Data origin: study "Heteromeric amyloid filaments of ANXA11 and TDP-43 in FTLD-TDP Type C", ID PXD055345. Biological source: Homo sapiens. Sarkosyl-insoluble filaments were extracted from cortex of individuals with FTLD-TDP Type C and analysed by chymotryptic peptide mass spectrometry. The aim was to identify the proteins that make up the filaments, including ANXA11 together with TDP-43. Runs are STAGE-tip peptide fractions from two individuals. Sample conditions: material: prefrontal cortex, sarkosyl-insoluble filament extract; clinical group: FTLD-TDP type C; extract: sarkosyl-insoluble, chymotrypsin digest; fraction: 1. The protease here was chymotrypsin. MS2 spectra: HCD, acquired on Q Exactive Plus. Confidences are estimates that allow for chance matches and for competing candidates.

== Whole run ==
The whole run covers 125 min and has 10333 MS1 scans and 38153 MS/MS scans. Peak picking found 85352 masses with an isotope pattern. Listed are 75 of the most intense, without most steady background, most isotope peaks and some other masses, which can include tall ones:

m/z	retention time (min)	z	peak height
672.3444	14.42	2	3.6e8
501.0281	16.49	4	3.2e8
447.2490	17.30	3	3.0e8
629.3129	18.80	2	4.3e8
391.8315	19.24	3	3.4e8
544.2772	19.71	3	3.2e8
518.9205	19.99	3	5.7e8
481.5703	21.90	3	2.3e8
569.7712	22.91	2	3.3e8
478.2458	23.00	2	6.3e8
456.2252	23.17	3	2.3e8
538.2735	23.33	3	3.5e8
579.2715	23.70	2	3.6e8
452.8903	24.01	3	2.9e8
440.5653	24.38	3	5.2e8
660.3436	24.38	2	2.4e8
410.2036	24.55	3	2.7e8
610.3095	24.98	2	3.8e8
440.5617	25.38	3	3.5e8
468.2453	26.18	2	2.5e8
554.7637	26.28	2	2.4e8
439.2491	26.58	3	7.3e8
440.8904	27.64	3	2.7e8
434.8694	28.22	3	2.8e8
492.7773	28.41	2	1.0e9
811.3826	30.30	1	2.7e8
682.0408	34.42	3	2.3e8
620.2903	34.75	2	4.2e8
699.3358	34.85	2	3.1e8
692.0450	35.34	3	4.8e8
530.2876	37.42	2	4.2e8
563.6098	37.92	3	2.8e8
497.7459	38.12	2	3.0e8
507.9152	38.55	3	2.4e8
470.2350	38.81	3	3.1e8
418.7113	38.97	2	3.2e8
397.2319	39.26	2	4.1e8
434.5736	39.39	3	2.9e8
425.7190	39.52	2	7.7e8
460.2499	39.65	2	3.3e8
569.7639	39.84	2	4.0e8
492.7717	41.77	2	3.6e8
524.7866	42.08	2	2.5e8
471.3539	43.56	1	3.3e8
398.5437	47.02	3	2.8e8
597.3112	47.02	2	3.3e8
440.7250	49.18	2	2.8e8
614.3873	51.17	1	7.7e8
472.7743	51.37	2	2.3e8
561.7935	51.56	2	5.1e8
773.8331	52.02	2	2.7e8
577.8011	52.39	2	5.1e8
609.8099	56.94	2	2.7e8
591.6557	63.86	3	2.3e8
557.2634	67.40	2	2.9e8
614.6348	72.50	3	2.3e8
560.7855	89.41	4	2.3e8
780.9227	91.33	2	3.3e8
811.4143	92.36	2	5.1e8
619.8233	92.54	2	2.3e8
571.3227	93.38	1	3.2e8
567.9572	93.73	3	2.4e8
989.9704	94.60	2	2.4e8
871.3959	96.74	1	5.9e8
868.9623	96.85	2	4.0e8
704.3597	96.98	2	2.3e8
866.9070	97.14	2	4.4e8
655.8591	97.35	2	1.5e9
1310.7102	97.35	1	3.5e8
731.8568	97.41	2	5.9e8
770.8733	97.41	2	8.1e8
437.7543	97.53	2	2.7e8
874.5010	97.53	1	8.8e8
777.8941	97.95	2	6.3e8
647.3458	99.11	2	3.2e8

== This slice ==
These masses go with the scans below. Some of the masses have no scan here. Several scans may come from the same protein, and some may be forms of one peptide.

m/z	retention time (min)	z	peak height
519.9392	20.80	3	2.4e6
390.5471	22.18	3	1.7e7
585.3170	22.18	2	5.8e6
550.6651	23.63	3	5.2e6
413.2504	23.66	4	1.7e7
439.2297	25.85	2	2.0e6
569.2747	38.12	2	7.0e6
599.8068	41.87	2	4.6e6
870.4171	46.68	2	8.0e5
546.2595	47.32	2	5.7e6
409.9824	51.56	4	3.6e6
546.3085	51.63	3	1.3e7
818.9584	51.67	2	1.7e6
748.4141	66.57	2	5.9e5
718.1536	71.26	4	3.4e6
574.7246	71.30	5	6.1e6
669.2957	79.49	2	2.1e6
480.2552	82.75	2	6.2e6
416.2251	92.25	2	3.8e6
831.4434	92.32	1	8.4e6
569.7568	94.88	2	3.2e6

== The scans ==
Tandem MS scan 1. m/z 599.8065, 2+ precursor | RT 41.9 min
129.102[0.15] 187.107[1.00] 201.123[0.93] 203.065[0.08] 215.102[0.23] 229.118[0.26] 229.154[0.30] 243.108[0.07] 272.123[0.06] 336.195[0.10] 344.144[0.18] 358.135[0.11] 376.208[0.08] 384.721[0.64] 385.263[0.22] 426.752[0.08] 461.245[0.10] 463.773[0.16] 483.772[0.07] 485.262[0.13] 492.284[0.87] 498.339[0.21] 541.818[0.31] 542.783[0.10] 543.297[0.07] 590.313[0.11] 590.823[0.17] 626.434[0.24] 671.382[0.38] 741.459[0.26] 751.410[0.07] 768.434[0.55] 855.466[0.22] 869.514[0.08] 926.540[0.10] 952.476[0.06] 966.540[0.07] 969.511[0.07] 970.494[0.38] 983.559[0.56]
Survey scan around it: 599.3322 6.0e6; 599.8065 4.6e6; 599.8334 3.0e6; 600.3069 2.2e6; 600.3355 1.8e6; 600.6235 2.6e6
Interpreted peaks: 461.245 y4, 671.382 y6, 336.195 y6++, 768.434 y7, 384.721 y7++, 855.466 y8, 970.494 y9, 229.118 b2, 344.144 b3, 751.410 y7-NH3, 376.208 y7-NH3++, 952.476 y9-H2O, 201.123 a2, 203.065 internal DS
Best hit: DIDSPPITARN
Confidence: 99%
Lower-ranked matches: -
Source protein: Pyruvate kinase PKM (PKM, P14618)

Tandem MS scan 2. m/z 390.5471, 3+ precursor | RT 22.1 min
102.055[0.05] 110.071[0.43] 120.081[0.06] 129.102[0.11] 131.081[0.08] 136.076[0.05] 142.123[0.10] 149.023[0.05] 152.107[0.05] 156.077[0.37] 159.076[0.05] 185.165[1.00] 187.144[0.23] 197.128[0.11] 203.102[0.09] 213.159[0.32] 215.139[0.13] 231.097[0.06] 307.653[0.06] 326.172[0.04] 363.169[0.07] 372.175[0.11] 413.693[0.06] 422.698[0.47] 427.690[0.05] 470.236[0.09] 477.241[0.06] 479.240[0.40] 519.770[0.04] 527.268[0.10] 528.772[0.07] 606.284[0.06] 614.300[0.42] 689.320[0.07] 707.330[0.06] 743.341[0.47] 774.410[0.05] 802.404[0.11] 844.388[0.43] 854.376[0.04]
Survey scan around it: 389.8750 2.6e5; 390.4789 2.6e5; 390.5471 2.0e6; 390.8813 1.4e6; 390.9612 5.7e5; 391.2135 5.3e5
Interpreted peaks: 156.077 y1, 527.268 y5, 614.300 y6, 307.653 y6++, 743.341 y7, 372.175 y7++, 844.388 y8, 422.698 y8++, 479.240 y9++, 528.772 y10++, 213.159 b2, 363.169 y7-H2O++, 413.693 y8-H2O++, 470.236 y9-H2O++, 519.770 y10-H2O++, 185.165 a2, 131.081 internal SA-CO, 159.076 internal SA, 187.144 internal LT-CO, 197.128 internal LT-H2O, 203.102 internal TE-CO, 215.139 internal LT, 231.097 internal TE, 102.055 imm. E, 110.071 imm. H
Best hit: IVLTESGRSAH
Confidence: 99%
Lower-ranked matches: -
Source protein: a variant or close relative of Pyruvate kinase PKM (PKM, P14618)

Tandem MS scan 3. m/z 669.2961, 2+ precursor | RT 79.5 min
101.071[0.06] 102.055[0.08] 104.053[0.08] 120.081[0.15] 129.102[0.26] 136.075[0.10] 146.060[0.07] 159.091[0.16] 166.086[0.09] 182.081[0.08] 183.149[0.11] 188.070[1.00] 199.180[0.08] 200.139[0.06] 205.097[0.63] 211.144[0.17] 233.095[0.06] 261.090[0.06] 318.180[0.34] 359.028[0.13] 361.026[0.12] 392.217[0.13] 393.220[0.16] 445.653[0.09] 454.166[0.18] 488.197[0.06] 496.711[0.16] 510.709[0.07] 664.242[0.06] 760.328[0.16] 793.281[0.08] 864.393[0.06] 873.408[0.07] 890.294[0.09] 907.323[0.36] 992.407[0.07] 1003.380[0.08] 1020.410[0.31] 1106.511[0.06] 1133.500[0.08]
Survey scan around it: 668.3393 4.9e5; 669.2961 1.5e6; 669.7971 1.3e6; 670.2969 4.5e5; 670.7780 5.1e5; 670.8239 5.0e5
Interpreted peaks: 205.097 y1, 318.180 y2, 261.090 b2, 664.242 b5, 793.281 b6, 907.323 b7, 454.166 b7++, 1020.410 b8, 510.709 b8++, 1133.500 b9, 890.294 b7-NH3, 445.653 b7-NH3++, 1003.380 b8-NH3, 233.095 a2, 102.055 imm. E, 104.053 imm. M, 159.091 imm. W
Best hit: MEKC(cam)DENILW
Confidence: 99%
Lower-ranked matches: -
Source protein: Pyruvate kinase PKM (PKM, P14618)

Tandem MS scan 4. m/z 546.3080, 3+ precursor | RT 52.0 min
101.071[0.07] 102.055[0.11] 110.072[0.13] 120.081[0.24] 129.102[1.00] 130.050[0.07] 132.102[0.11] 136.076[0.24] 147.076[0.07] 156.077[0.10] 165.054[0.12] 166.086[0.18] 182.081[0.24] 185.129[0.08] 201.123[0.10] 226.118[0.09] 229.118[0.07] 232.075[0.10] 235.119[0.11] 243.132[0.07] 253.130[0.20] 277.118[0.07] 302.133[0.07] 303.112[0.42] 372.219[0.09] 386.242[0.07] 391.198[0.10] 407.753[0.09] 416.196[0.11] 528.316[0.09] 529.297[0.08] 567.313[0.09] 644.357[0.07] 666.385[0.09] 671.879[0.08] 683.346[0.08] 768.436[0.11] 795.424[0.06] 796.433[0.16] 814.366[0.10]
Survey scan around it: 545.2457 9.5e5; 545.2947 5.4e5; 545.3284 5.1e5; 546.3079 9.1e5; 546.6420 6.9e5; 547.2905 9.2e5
Interpreted peaks: 182.081 y1, 567.313 y5, 666.385 y6, 795.424 y7, 644.357 b5, 372.219 b6++, 671.879 b12++, 226.118 b2-NH3, 102.055 imm. E, 136.076 imm. Y
Best hit: KNIC(cam)KVVEVGSKIY
Confidence: 99%
Lower-ranked matches: -
Source protein: Pyruvate kinase PKM (PKM, P14618)

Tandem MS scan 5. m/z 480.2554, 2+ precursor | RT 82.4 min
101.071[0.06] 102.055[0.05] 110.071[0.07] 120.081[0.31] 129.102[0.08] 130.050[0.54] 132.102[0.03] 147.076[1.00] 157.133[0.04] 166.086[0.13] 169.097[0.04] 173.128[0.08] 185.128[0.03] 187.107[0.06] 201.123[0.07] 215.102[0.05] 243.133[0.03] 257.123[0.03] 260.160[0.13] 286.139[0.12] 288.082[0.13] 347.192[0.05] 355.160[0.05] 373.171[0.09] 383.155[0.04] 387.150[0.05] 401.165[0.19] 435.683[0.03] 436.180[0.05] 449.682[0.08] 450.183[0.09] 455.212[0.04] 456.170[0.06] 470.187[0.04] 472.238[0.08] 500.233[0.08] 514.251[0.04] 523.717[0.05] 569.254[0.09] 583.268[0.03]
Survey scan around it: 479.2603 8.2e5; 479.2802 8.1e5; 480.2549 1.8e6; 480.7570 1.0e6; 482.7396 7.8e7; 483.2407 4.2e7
Interpreted peaks: 147.076 y1, 260.160 y2, 347.192 y3, 215.102 b2, 387.150 b4, 500.233 b5, 130.050 y1-NH3, 243.133 y2-NH3, 187.107 a2, 472.238 a5, 173.128 internal IS-CO, 201.123 internal IS, 286.139 internal DGL, 288.082 internal DDG, 401.165 internal DDGL, 101.071 imm. Q
Best hit: VDDGLISLQ
Confidence: 99%
Lower-ranked matches: -
Source protein: Pyruvate kinase PKM (PKM, P14618)

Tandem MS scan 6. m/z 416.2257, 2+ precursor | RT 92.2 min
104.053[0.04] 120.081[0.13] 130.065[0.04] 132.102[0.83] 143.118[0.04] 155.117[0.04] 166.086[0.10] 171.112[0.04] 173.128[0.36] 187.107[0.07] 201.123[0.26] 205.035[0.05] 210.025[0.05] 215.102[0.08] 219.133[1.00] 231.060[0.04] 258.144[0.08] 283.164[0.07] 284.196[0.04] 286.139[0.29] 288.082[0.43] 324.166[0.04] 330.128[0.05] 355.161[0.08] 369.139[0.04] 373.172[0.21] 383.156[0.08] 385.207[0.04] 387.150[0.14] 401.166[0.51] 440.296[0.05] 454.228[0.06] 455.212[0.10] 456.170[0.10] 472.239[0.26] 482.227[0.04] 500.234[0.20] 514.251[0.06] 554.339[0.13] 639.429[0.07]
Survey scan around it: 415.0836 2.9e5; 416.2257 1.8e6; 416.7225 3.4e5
Against scan 5, this peptide measures about 128.06 Da lighter. Shared peaks include that scan's b2, b4 and b5. Moved by the same mass: scan 5's y2 to 132.102 (y1 here), y3 to 219.133 (y2 here).
Interpreted peaks: 132.102 y1, 219.133 y2, 215.102 b2, 330.128 b3, 387.150 b4, 500.234 b5, 201.123 y2-H2O, 369.139 b4-H2O, 482.227 b5-H2O, 187.107 a2, 472.239 a5, 143.118 internal GL-CO, 171.112 internal GL, 231.060 internal DD, 284.196 internal GLI, 286.139 internal DGL, 288.082 internal DDG, 401.166 internal DDGL
Best hit: VDDGLISL
Confidence: 95%
Lower-ranked matches: -
Source protein: Pyruvate kinase PKM (PKM, P14618)

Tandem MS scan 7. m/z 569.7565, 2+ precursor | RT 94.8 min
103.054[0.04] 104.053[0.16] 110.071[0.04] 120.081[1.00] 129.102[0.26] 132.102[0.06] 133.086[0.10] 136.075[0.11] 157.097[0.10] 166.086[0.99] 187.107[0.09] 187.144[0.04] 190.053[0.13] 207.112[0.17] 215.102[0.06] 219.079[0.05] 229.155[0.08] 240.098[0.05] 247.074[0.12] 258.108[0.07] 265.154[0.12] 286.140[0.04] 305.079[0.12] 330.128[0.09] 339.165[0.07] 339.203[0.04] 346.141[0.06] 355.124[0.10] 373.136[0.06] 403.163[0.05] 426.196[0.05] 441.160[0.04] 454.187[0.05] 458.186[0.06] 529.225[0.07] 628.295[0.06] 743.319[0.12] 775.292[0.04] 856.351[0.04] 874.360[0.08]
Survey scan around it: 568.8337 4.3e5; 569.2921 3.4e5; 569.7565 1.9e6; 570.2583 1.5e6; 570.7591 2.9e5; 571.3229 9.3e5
Interpreted peaks: 166.086 y1, 265.154 y2, 157.097 b2, 286.140 b3, 529.225 b5, 628.295 b6, 743.319 b7, 874.360 b8, 856.351 b8-H2O, 129.102 a2, 187.107 internal DV-CO, 215.102 internal DV, 219.079 internal DM-CO, 240.098 internal EQ-H2O, 247.074 internal DM, 258.108 internal EQ, 330.128 internal DVD, 346.141 internal VDM, 355.124 internal EQD-H2O, 373.136 internal EQD, 458.186 internal QDVD, 104.053 imm. M, 120.081 imm. F
Best hit: GVEQDVDMVF
Confidence: 99%
Lower-ranked matches: -
Source protein: Pyruvate kinase PKM (PKM, P14618)

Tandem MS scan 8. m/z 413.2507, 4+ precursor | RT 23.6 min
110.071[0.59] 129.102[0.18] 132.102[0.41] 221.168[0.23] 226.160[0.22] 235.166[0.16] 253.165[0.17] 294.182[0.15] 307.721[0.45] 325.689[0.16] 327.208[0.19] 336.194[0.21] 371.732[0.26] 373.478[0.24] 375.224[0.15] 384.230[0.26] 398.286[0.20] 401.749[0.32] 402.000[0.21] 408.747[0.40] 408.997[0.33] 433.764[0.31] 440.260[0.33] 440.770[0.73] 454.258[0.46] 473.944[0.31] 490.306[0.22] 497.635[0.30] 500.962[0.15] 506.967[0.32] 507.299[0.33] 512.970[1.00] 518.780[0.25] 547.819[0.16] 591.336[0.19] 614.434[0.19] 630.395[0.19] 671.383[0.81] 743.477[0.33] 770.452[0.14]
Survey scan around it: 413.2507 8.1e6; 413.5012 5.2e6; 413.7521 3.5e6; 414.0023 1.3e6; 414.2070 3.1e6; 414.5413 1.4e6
Interpreted peaks: 132.102 y1, 614.434 y5, 307.721 y5++, 743.477 y6, 440.770 y7++, 294.182 y7+++, 490.306 y8++, 327.208 y8+++, 547.819 y9++, 591.336 y10++, 512.970 y13+++, 398.286 b3, 235.166 b4++, 671.383 b6, 336.194 b6++, 770.452 b7, 454.258 b8++, 518.780 b9++, 473.944 b12+++, 506.967 b13+++, 253.165 b2-NH3, 226.160 b4-H2O++, 408.747 precursor-H2O++++, 408.997 precursor-NH3++++, 110.071 imm. H, 507.299 b13+++ iso1
Best hit: IRKASDVHEVRKVL
Confidence: 99%
Lower-ranked matches: -
Source protein: Pyruvate kinase PKM (PKM, P14618)

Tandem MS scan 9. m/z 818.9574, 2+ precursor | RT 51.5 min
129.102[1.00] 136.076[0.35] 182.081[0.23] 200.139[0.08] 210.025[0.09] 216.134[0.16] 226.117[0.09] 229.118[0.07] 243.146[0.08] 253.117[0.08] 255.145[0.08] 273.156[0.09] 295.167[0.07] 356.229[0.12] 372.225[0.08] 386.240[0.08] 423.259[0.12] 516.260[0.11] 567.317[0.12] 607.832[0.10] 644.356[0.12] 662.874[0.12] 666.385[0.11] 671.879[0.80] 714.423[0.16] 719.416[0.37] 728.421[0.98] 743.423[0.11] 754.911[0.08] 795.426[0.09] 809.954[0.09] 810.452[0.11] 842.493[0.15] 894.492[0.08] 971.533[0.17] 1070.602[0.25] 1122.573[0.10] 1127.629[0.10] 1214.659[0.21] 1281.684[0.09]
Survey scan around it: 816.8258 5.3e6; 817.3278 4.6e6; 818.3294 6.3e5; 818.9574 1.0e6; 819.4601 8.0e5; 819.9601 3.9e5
The same neutral mass as scan 4, at another charge and at about the same time. The peaks in common include that scan's b5, b12++, y1, y5, y6 and y7.
Interpreted peaks: 182.081 y1, 295.167 y2, 423.259 y3, 567.317 y5, 666.385 y6, 795.426 y7, 894.492 y8, 1281.684 y11, 754.911 y13++, 243.146 b2, 356.229 b3, 516.260 b4, 644.356 b5, 743.423 b6, 842.493 b7, 971.533 b8, 1070.602 b9, 1127.629 b10, 1214.659 b11, 607.832 b11++, 671.879 b12++, 728.421 b13++, 226.117 b2-NH3, 662.874 b12-H2O++, 719.416 b13-H2O++, 809.954 precursor-H2O++, 810.452 precursor-NH3++, 216.134 internal SK, 229.118 internal VE, 255.145 internal GSK-H2O, 273.156 internal GSK, 372.225 internal VGSK, 386.240 internal GSKI, 136.076 imm. Y
Best hit: KNIC(cam)KVVEVGSKIY
Confidence: 99%
Lower-ranked matches: -
Source protein: Pyruvate kinase PKM (PKM, P14618)

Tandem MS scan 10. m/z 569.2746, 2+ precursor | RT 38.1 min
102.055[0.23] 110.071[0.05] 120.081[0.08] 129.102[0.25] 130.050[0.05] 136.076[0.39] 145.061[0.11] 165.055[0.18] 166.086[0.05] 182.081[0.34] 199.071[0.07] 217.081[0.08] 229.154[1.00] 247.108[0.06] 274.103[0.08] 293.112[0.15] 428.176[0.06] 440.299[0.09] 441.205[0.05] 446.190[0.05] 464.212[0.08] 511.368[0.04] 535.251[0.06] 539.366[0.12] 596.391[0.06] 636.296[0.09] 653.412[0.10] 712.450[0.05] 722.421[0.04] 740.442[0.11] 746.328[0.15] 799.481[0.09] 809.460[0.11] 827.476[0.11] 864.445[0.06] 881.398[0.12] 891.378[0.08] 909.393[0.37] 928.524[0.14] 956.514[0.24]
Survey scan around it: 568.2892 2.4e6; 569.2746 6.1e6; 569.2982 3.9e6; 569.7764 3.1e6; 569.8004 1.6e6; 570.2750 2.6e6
Interpreted peaks: 229.154 y2, 864.445 y8, 145.061 b2, 274.103 b3, 446.190 b5, 746.328 b8, 909.393 b9, 428.176 b5-H2O, 891.378 b9-H2O, 881.398 a9, 464.212 internal KGDY, 102.055 imm. E, 136.076 imm. Y
Best hit: SGETAKGDYPL
Confidence: 99%
Lower-ranked matches: -
Source protein: Pyruvate kinase PKM (PKM, P14618)

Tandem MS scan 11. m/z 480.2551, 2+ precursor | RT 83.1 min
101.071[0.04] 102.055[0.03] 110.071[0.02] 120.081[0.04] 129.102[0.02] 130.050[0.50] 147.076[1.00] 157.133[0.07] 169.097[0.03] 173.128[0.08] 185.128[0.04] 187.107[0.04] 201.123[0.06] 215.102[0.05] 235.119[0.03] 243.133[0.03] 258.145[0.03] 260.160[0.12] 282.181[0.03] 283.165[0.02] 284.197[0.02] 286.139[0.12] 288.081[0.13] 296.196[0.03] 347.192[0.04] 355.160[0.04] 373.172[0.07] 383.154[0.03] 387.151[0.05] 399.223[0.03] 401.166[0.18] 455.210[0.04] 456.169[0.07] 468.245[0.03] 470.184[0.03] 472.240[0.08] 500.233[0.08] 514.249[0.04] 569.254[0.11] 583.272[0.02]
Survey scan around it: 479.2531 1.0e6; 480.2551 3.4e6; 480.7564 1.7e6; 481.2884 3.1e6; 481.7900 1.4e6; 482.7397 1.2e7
Same precursor as scan 5. Shared peaks include scan 5's b2, b4, b5, y1, y2 and y3.
Interpreted peaks: 147.076 y1, 260.160 y2, 347.192 y3, 215.102 b2, 387.151 b4, 500.233 b5, 130.050 y1-NH3, 243.133 y2-NH3, 187.107 a2, 472.240 a5, 173.128 internal IS-CO, 201.123 internal IS, 284.197 internal GLI, 286.139 internal DGL, 288.081 internal DDG, 399.223 internal DGLI, 401.166 internal DDGL, 101.071 imm. Q
Best hit: VDDGLISLQ
Confidence: 99%
Lower-ranked matches: -
Source protein: Pyruvate kinase PKM (PKM, P14618)

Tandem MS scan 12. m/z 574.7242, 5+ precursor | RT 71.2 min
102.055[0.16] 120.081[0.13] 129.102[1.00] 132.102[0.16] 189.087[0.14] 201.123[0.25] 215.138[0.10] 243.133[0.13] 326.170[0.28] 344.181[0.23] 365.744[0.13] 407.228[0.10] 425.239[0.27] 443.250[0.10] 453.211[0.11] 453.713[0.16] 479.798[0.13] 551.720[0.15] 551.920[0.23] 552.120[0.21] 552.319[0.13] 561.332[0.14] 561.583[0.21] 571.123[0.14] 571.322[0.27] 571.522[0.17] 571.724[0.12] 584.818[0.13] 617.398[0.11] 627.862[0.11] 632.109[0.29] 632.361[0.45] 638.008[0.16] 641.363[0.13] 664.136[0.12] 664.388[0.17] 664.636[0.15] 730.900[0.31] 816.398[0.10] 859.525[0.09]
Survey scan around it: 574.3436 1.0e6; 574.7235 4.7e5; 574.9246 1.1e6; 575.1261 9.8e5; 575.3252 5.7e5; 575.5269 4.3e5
Interpreted peaks: 132.102 y1, 617.398 y6, 365.744 y7++, 859.525 y8, 479.798 y9++, 730.900 y15++, 551.720 y27^5, 584.818 b11++, 641.363 b12++, 638.008 b19+++, 215.138 y2-H2O, 632.361 b12-H2O++, 189.087 a2, 571.123 precursor-H2O^5, 102.055 imm. E, 551.920 y27^5 iso1, 552.120 y27^5 iso2, 552.319 y27^5 iso3, 571.322 precursor-H2O^5 iso1, 571.522 precursor-H2O^5 iso2, 571.724 precursor-H2O^5 iso3
Best hit: DTKGPEIRTGLIKGSGTAEVELKKGATL
Confidence: 90%
Lower-ranked matches: -
Source protein: Pyruvate kinase PKM (PKM, P14618)

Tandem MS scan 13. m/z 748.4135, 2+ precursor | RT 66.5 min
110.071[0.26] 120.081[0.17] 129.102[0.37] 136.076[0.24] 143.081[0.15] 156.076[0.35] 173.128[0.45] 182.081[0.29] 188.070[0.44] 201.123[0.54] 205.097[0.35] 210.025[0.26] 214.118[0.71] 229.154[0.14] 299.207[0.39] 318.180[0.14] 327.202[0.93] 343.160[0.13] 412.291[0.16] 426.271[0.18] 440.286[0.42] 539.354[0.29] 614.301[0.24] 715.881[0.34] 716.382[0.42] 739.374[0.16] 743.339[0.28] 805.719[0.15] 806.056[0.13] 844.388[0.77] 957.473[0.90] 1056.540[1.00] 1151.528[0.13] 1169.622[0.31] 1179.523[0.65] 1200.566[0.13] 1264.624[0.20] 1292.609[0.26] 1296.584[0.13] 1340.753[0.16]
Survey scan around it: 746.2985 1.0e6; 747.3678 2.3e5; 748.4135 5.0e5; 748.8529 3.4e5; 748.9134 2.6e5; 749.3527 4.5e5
Compared with scan 2, this peptide measures about 326.19 Da heavier. Shared peaks include scan 2's y1, y6, y7 and y8. Moved by the same mass: that scan's b2 to 539.354 (b6 here).
Interpreted peaks: 156.076 y1, 614.301 y6, 743.339 y7, 844.388 y8, 957.473 y9, 1056.540 y10, 1169.622 y11, 143.081 b2, 214.118 b3, 327.202 b4, 440.286 b5, 539.354 b6, 1340.753 b14, 299.207 a4, 412.291 a5, 110.071 imm. H
Best hit: AAALIVLTESGRSAH
Confidence: 99%
Lower-ranked matches: -
Source protein: a variant or close relative of Pyruvate kinase PKM (PKM, P14618)

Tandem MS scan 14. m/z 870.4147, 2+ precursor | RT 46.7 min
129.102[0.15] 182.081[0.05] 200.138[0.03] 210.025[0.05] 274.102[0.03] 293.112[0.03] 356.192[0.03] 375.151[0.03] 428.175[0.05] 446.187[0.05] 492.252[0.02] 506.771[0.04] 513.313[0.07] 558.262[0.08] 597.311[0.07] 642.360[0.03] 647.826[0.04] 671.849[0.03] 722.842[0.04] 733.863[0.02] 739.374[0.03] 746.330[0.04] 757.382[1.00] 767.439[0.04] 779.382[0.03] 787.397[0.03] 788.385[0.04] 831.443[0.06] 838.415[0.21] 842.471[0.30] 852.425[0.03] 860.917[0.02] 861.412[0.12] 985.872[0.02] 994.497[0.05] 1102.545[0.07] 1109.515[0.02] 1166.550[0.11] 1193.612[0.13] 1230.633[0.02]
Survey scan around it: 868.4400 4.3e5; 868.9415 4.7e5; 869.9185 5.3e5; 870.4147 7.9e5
Against scan 10, the neutral mass is about 602.28 Da heavier. The peaks in common include scan 10's b3, b5 and b8. Moved by the same mass: that scan's y2 to 831.443 (y7 here).
Interpreted peaks: 492.252 y4, 831.443 y7, 994.497 y8, 1109.515 y9, 1166.550 y10, 647.826 y11++, 733.863 y13++, 274.102 b3, 375.151 b4, 446.187 b5, 746.330 b8, 767.439 y7-CH4SO, 1102.545 y10-CH4SO, 428.175 b5-H2O, 779.382 b15-NH3++, 838.415 precursor-CH4SO++, 861.412 precursor-H2O++
Best hit: SGETAKGDYPLEAVRM(ox)
Confidence: 99%
Lower-ranked matches: -
Source protein: Pyruvate kinase PKM (PKM, P14618)

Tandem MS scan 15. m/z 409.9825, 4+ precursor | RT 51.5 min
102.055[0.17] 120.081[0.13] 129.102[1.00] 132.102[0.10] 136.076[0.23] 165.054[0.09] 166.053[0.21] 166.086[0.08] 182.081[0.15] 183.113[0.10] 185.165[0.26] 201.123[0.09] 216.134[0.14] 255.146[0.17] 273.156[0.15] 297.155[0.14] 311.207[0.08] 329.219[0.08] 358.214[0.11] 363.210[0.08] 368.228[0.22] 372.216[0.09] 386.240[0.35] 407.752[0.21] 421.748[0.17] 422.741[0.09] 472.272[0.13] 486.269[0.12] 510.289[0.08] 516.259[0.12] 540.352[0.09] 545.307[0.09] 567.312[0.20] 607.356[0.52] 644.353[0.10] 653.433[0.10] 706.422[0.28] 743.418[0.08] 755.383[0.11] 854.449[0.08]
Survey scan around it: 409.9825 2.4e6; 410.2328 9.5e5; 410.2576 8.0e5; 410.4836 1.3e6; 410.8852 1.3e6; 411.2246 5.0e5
The same neutral mass as scan 9, in a different charge state and at about the same time. Recurring here: scan 9's b4, b5, b6, y1 and y5.
Interpreted peaks: 182.081 y1, 510.289 y4, 567.312 y5, 516.259 b4, 644.353 b5, 743.418 b6, 372.216 b6++, 421.748 b7++, 486.269 b8++, 363.210 b6-H2O++, 255.146 internal GSK-H2O, 273.156 internal GSK, 311.207 internal SKI-H2O, 329.219 internal SKI, 386.240 internal GSKI, 102.055 imm. E, 136.076 imm. Y
Best hit: KNIC(cam)KVVEVGSKIY
Confidence: 99%
Lower-ranked matches: -
Source protein: Pyruvate kinase PKM (PKM, P14618)

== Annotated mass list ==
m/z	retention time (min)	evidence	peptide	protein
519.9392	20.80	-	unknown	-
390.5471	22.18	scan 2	IVLTESGRSAH	a variant or close relative of PKM
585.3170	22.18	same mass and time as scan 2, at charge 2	IVLTESGRSAH	a variant or close relative of PKM
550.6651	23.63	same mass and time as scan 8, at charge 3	IRKASDVHEVRKVL	PKM
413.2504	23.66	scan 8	IRKASDVHEVRKVL	PKM
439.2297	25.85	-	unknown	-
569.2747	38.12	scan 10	SGETAKGDYPL	PKM
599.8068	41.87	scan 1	DIDSPPITARN	PKM
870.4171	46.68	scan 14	SGETAKGDYPLEAVRM(ox)	PKM
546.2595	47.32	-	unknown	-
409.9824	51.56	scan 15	KNIC(cam)KVVEVGSKIY	PKM
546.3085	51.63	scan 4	KNIC(cam)KVVEVGSKIY	PKM
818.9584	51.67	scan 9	KNIC(cam)KVVEVGSKIY	PKM
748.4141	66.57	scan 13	AAALIVLTESGRSAH	a variant or close relative of PKM
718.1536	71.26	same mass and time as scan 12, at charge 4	DTKGPEIRTGLIKGSGTAEVELKKGATL	PKM
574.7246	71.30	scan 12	DTKGPEIRTGLIKGSGTAEVELKKGATL	PKM
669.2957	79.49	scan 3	MEKC(cam)DENILW	PKM
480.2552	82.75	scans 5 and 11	VDDGLISLQ	PKM
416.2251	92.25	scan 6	VDDGLISL	PKM
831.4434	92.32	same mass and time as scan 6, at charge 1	VDDGLISL	PKM
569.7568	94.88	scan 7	GVEQDVDMVF	PKM

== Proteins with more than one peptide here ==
- Scans 1, 2, 3, 4, 5, 6, 7, 8, 9, 10, 11, 12, 13, 14 and 15: 12 peptides of Pyruvate kinase PKM (PKM, P14618) or of its close relatives.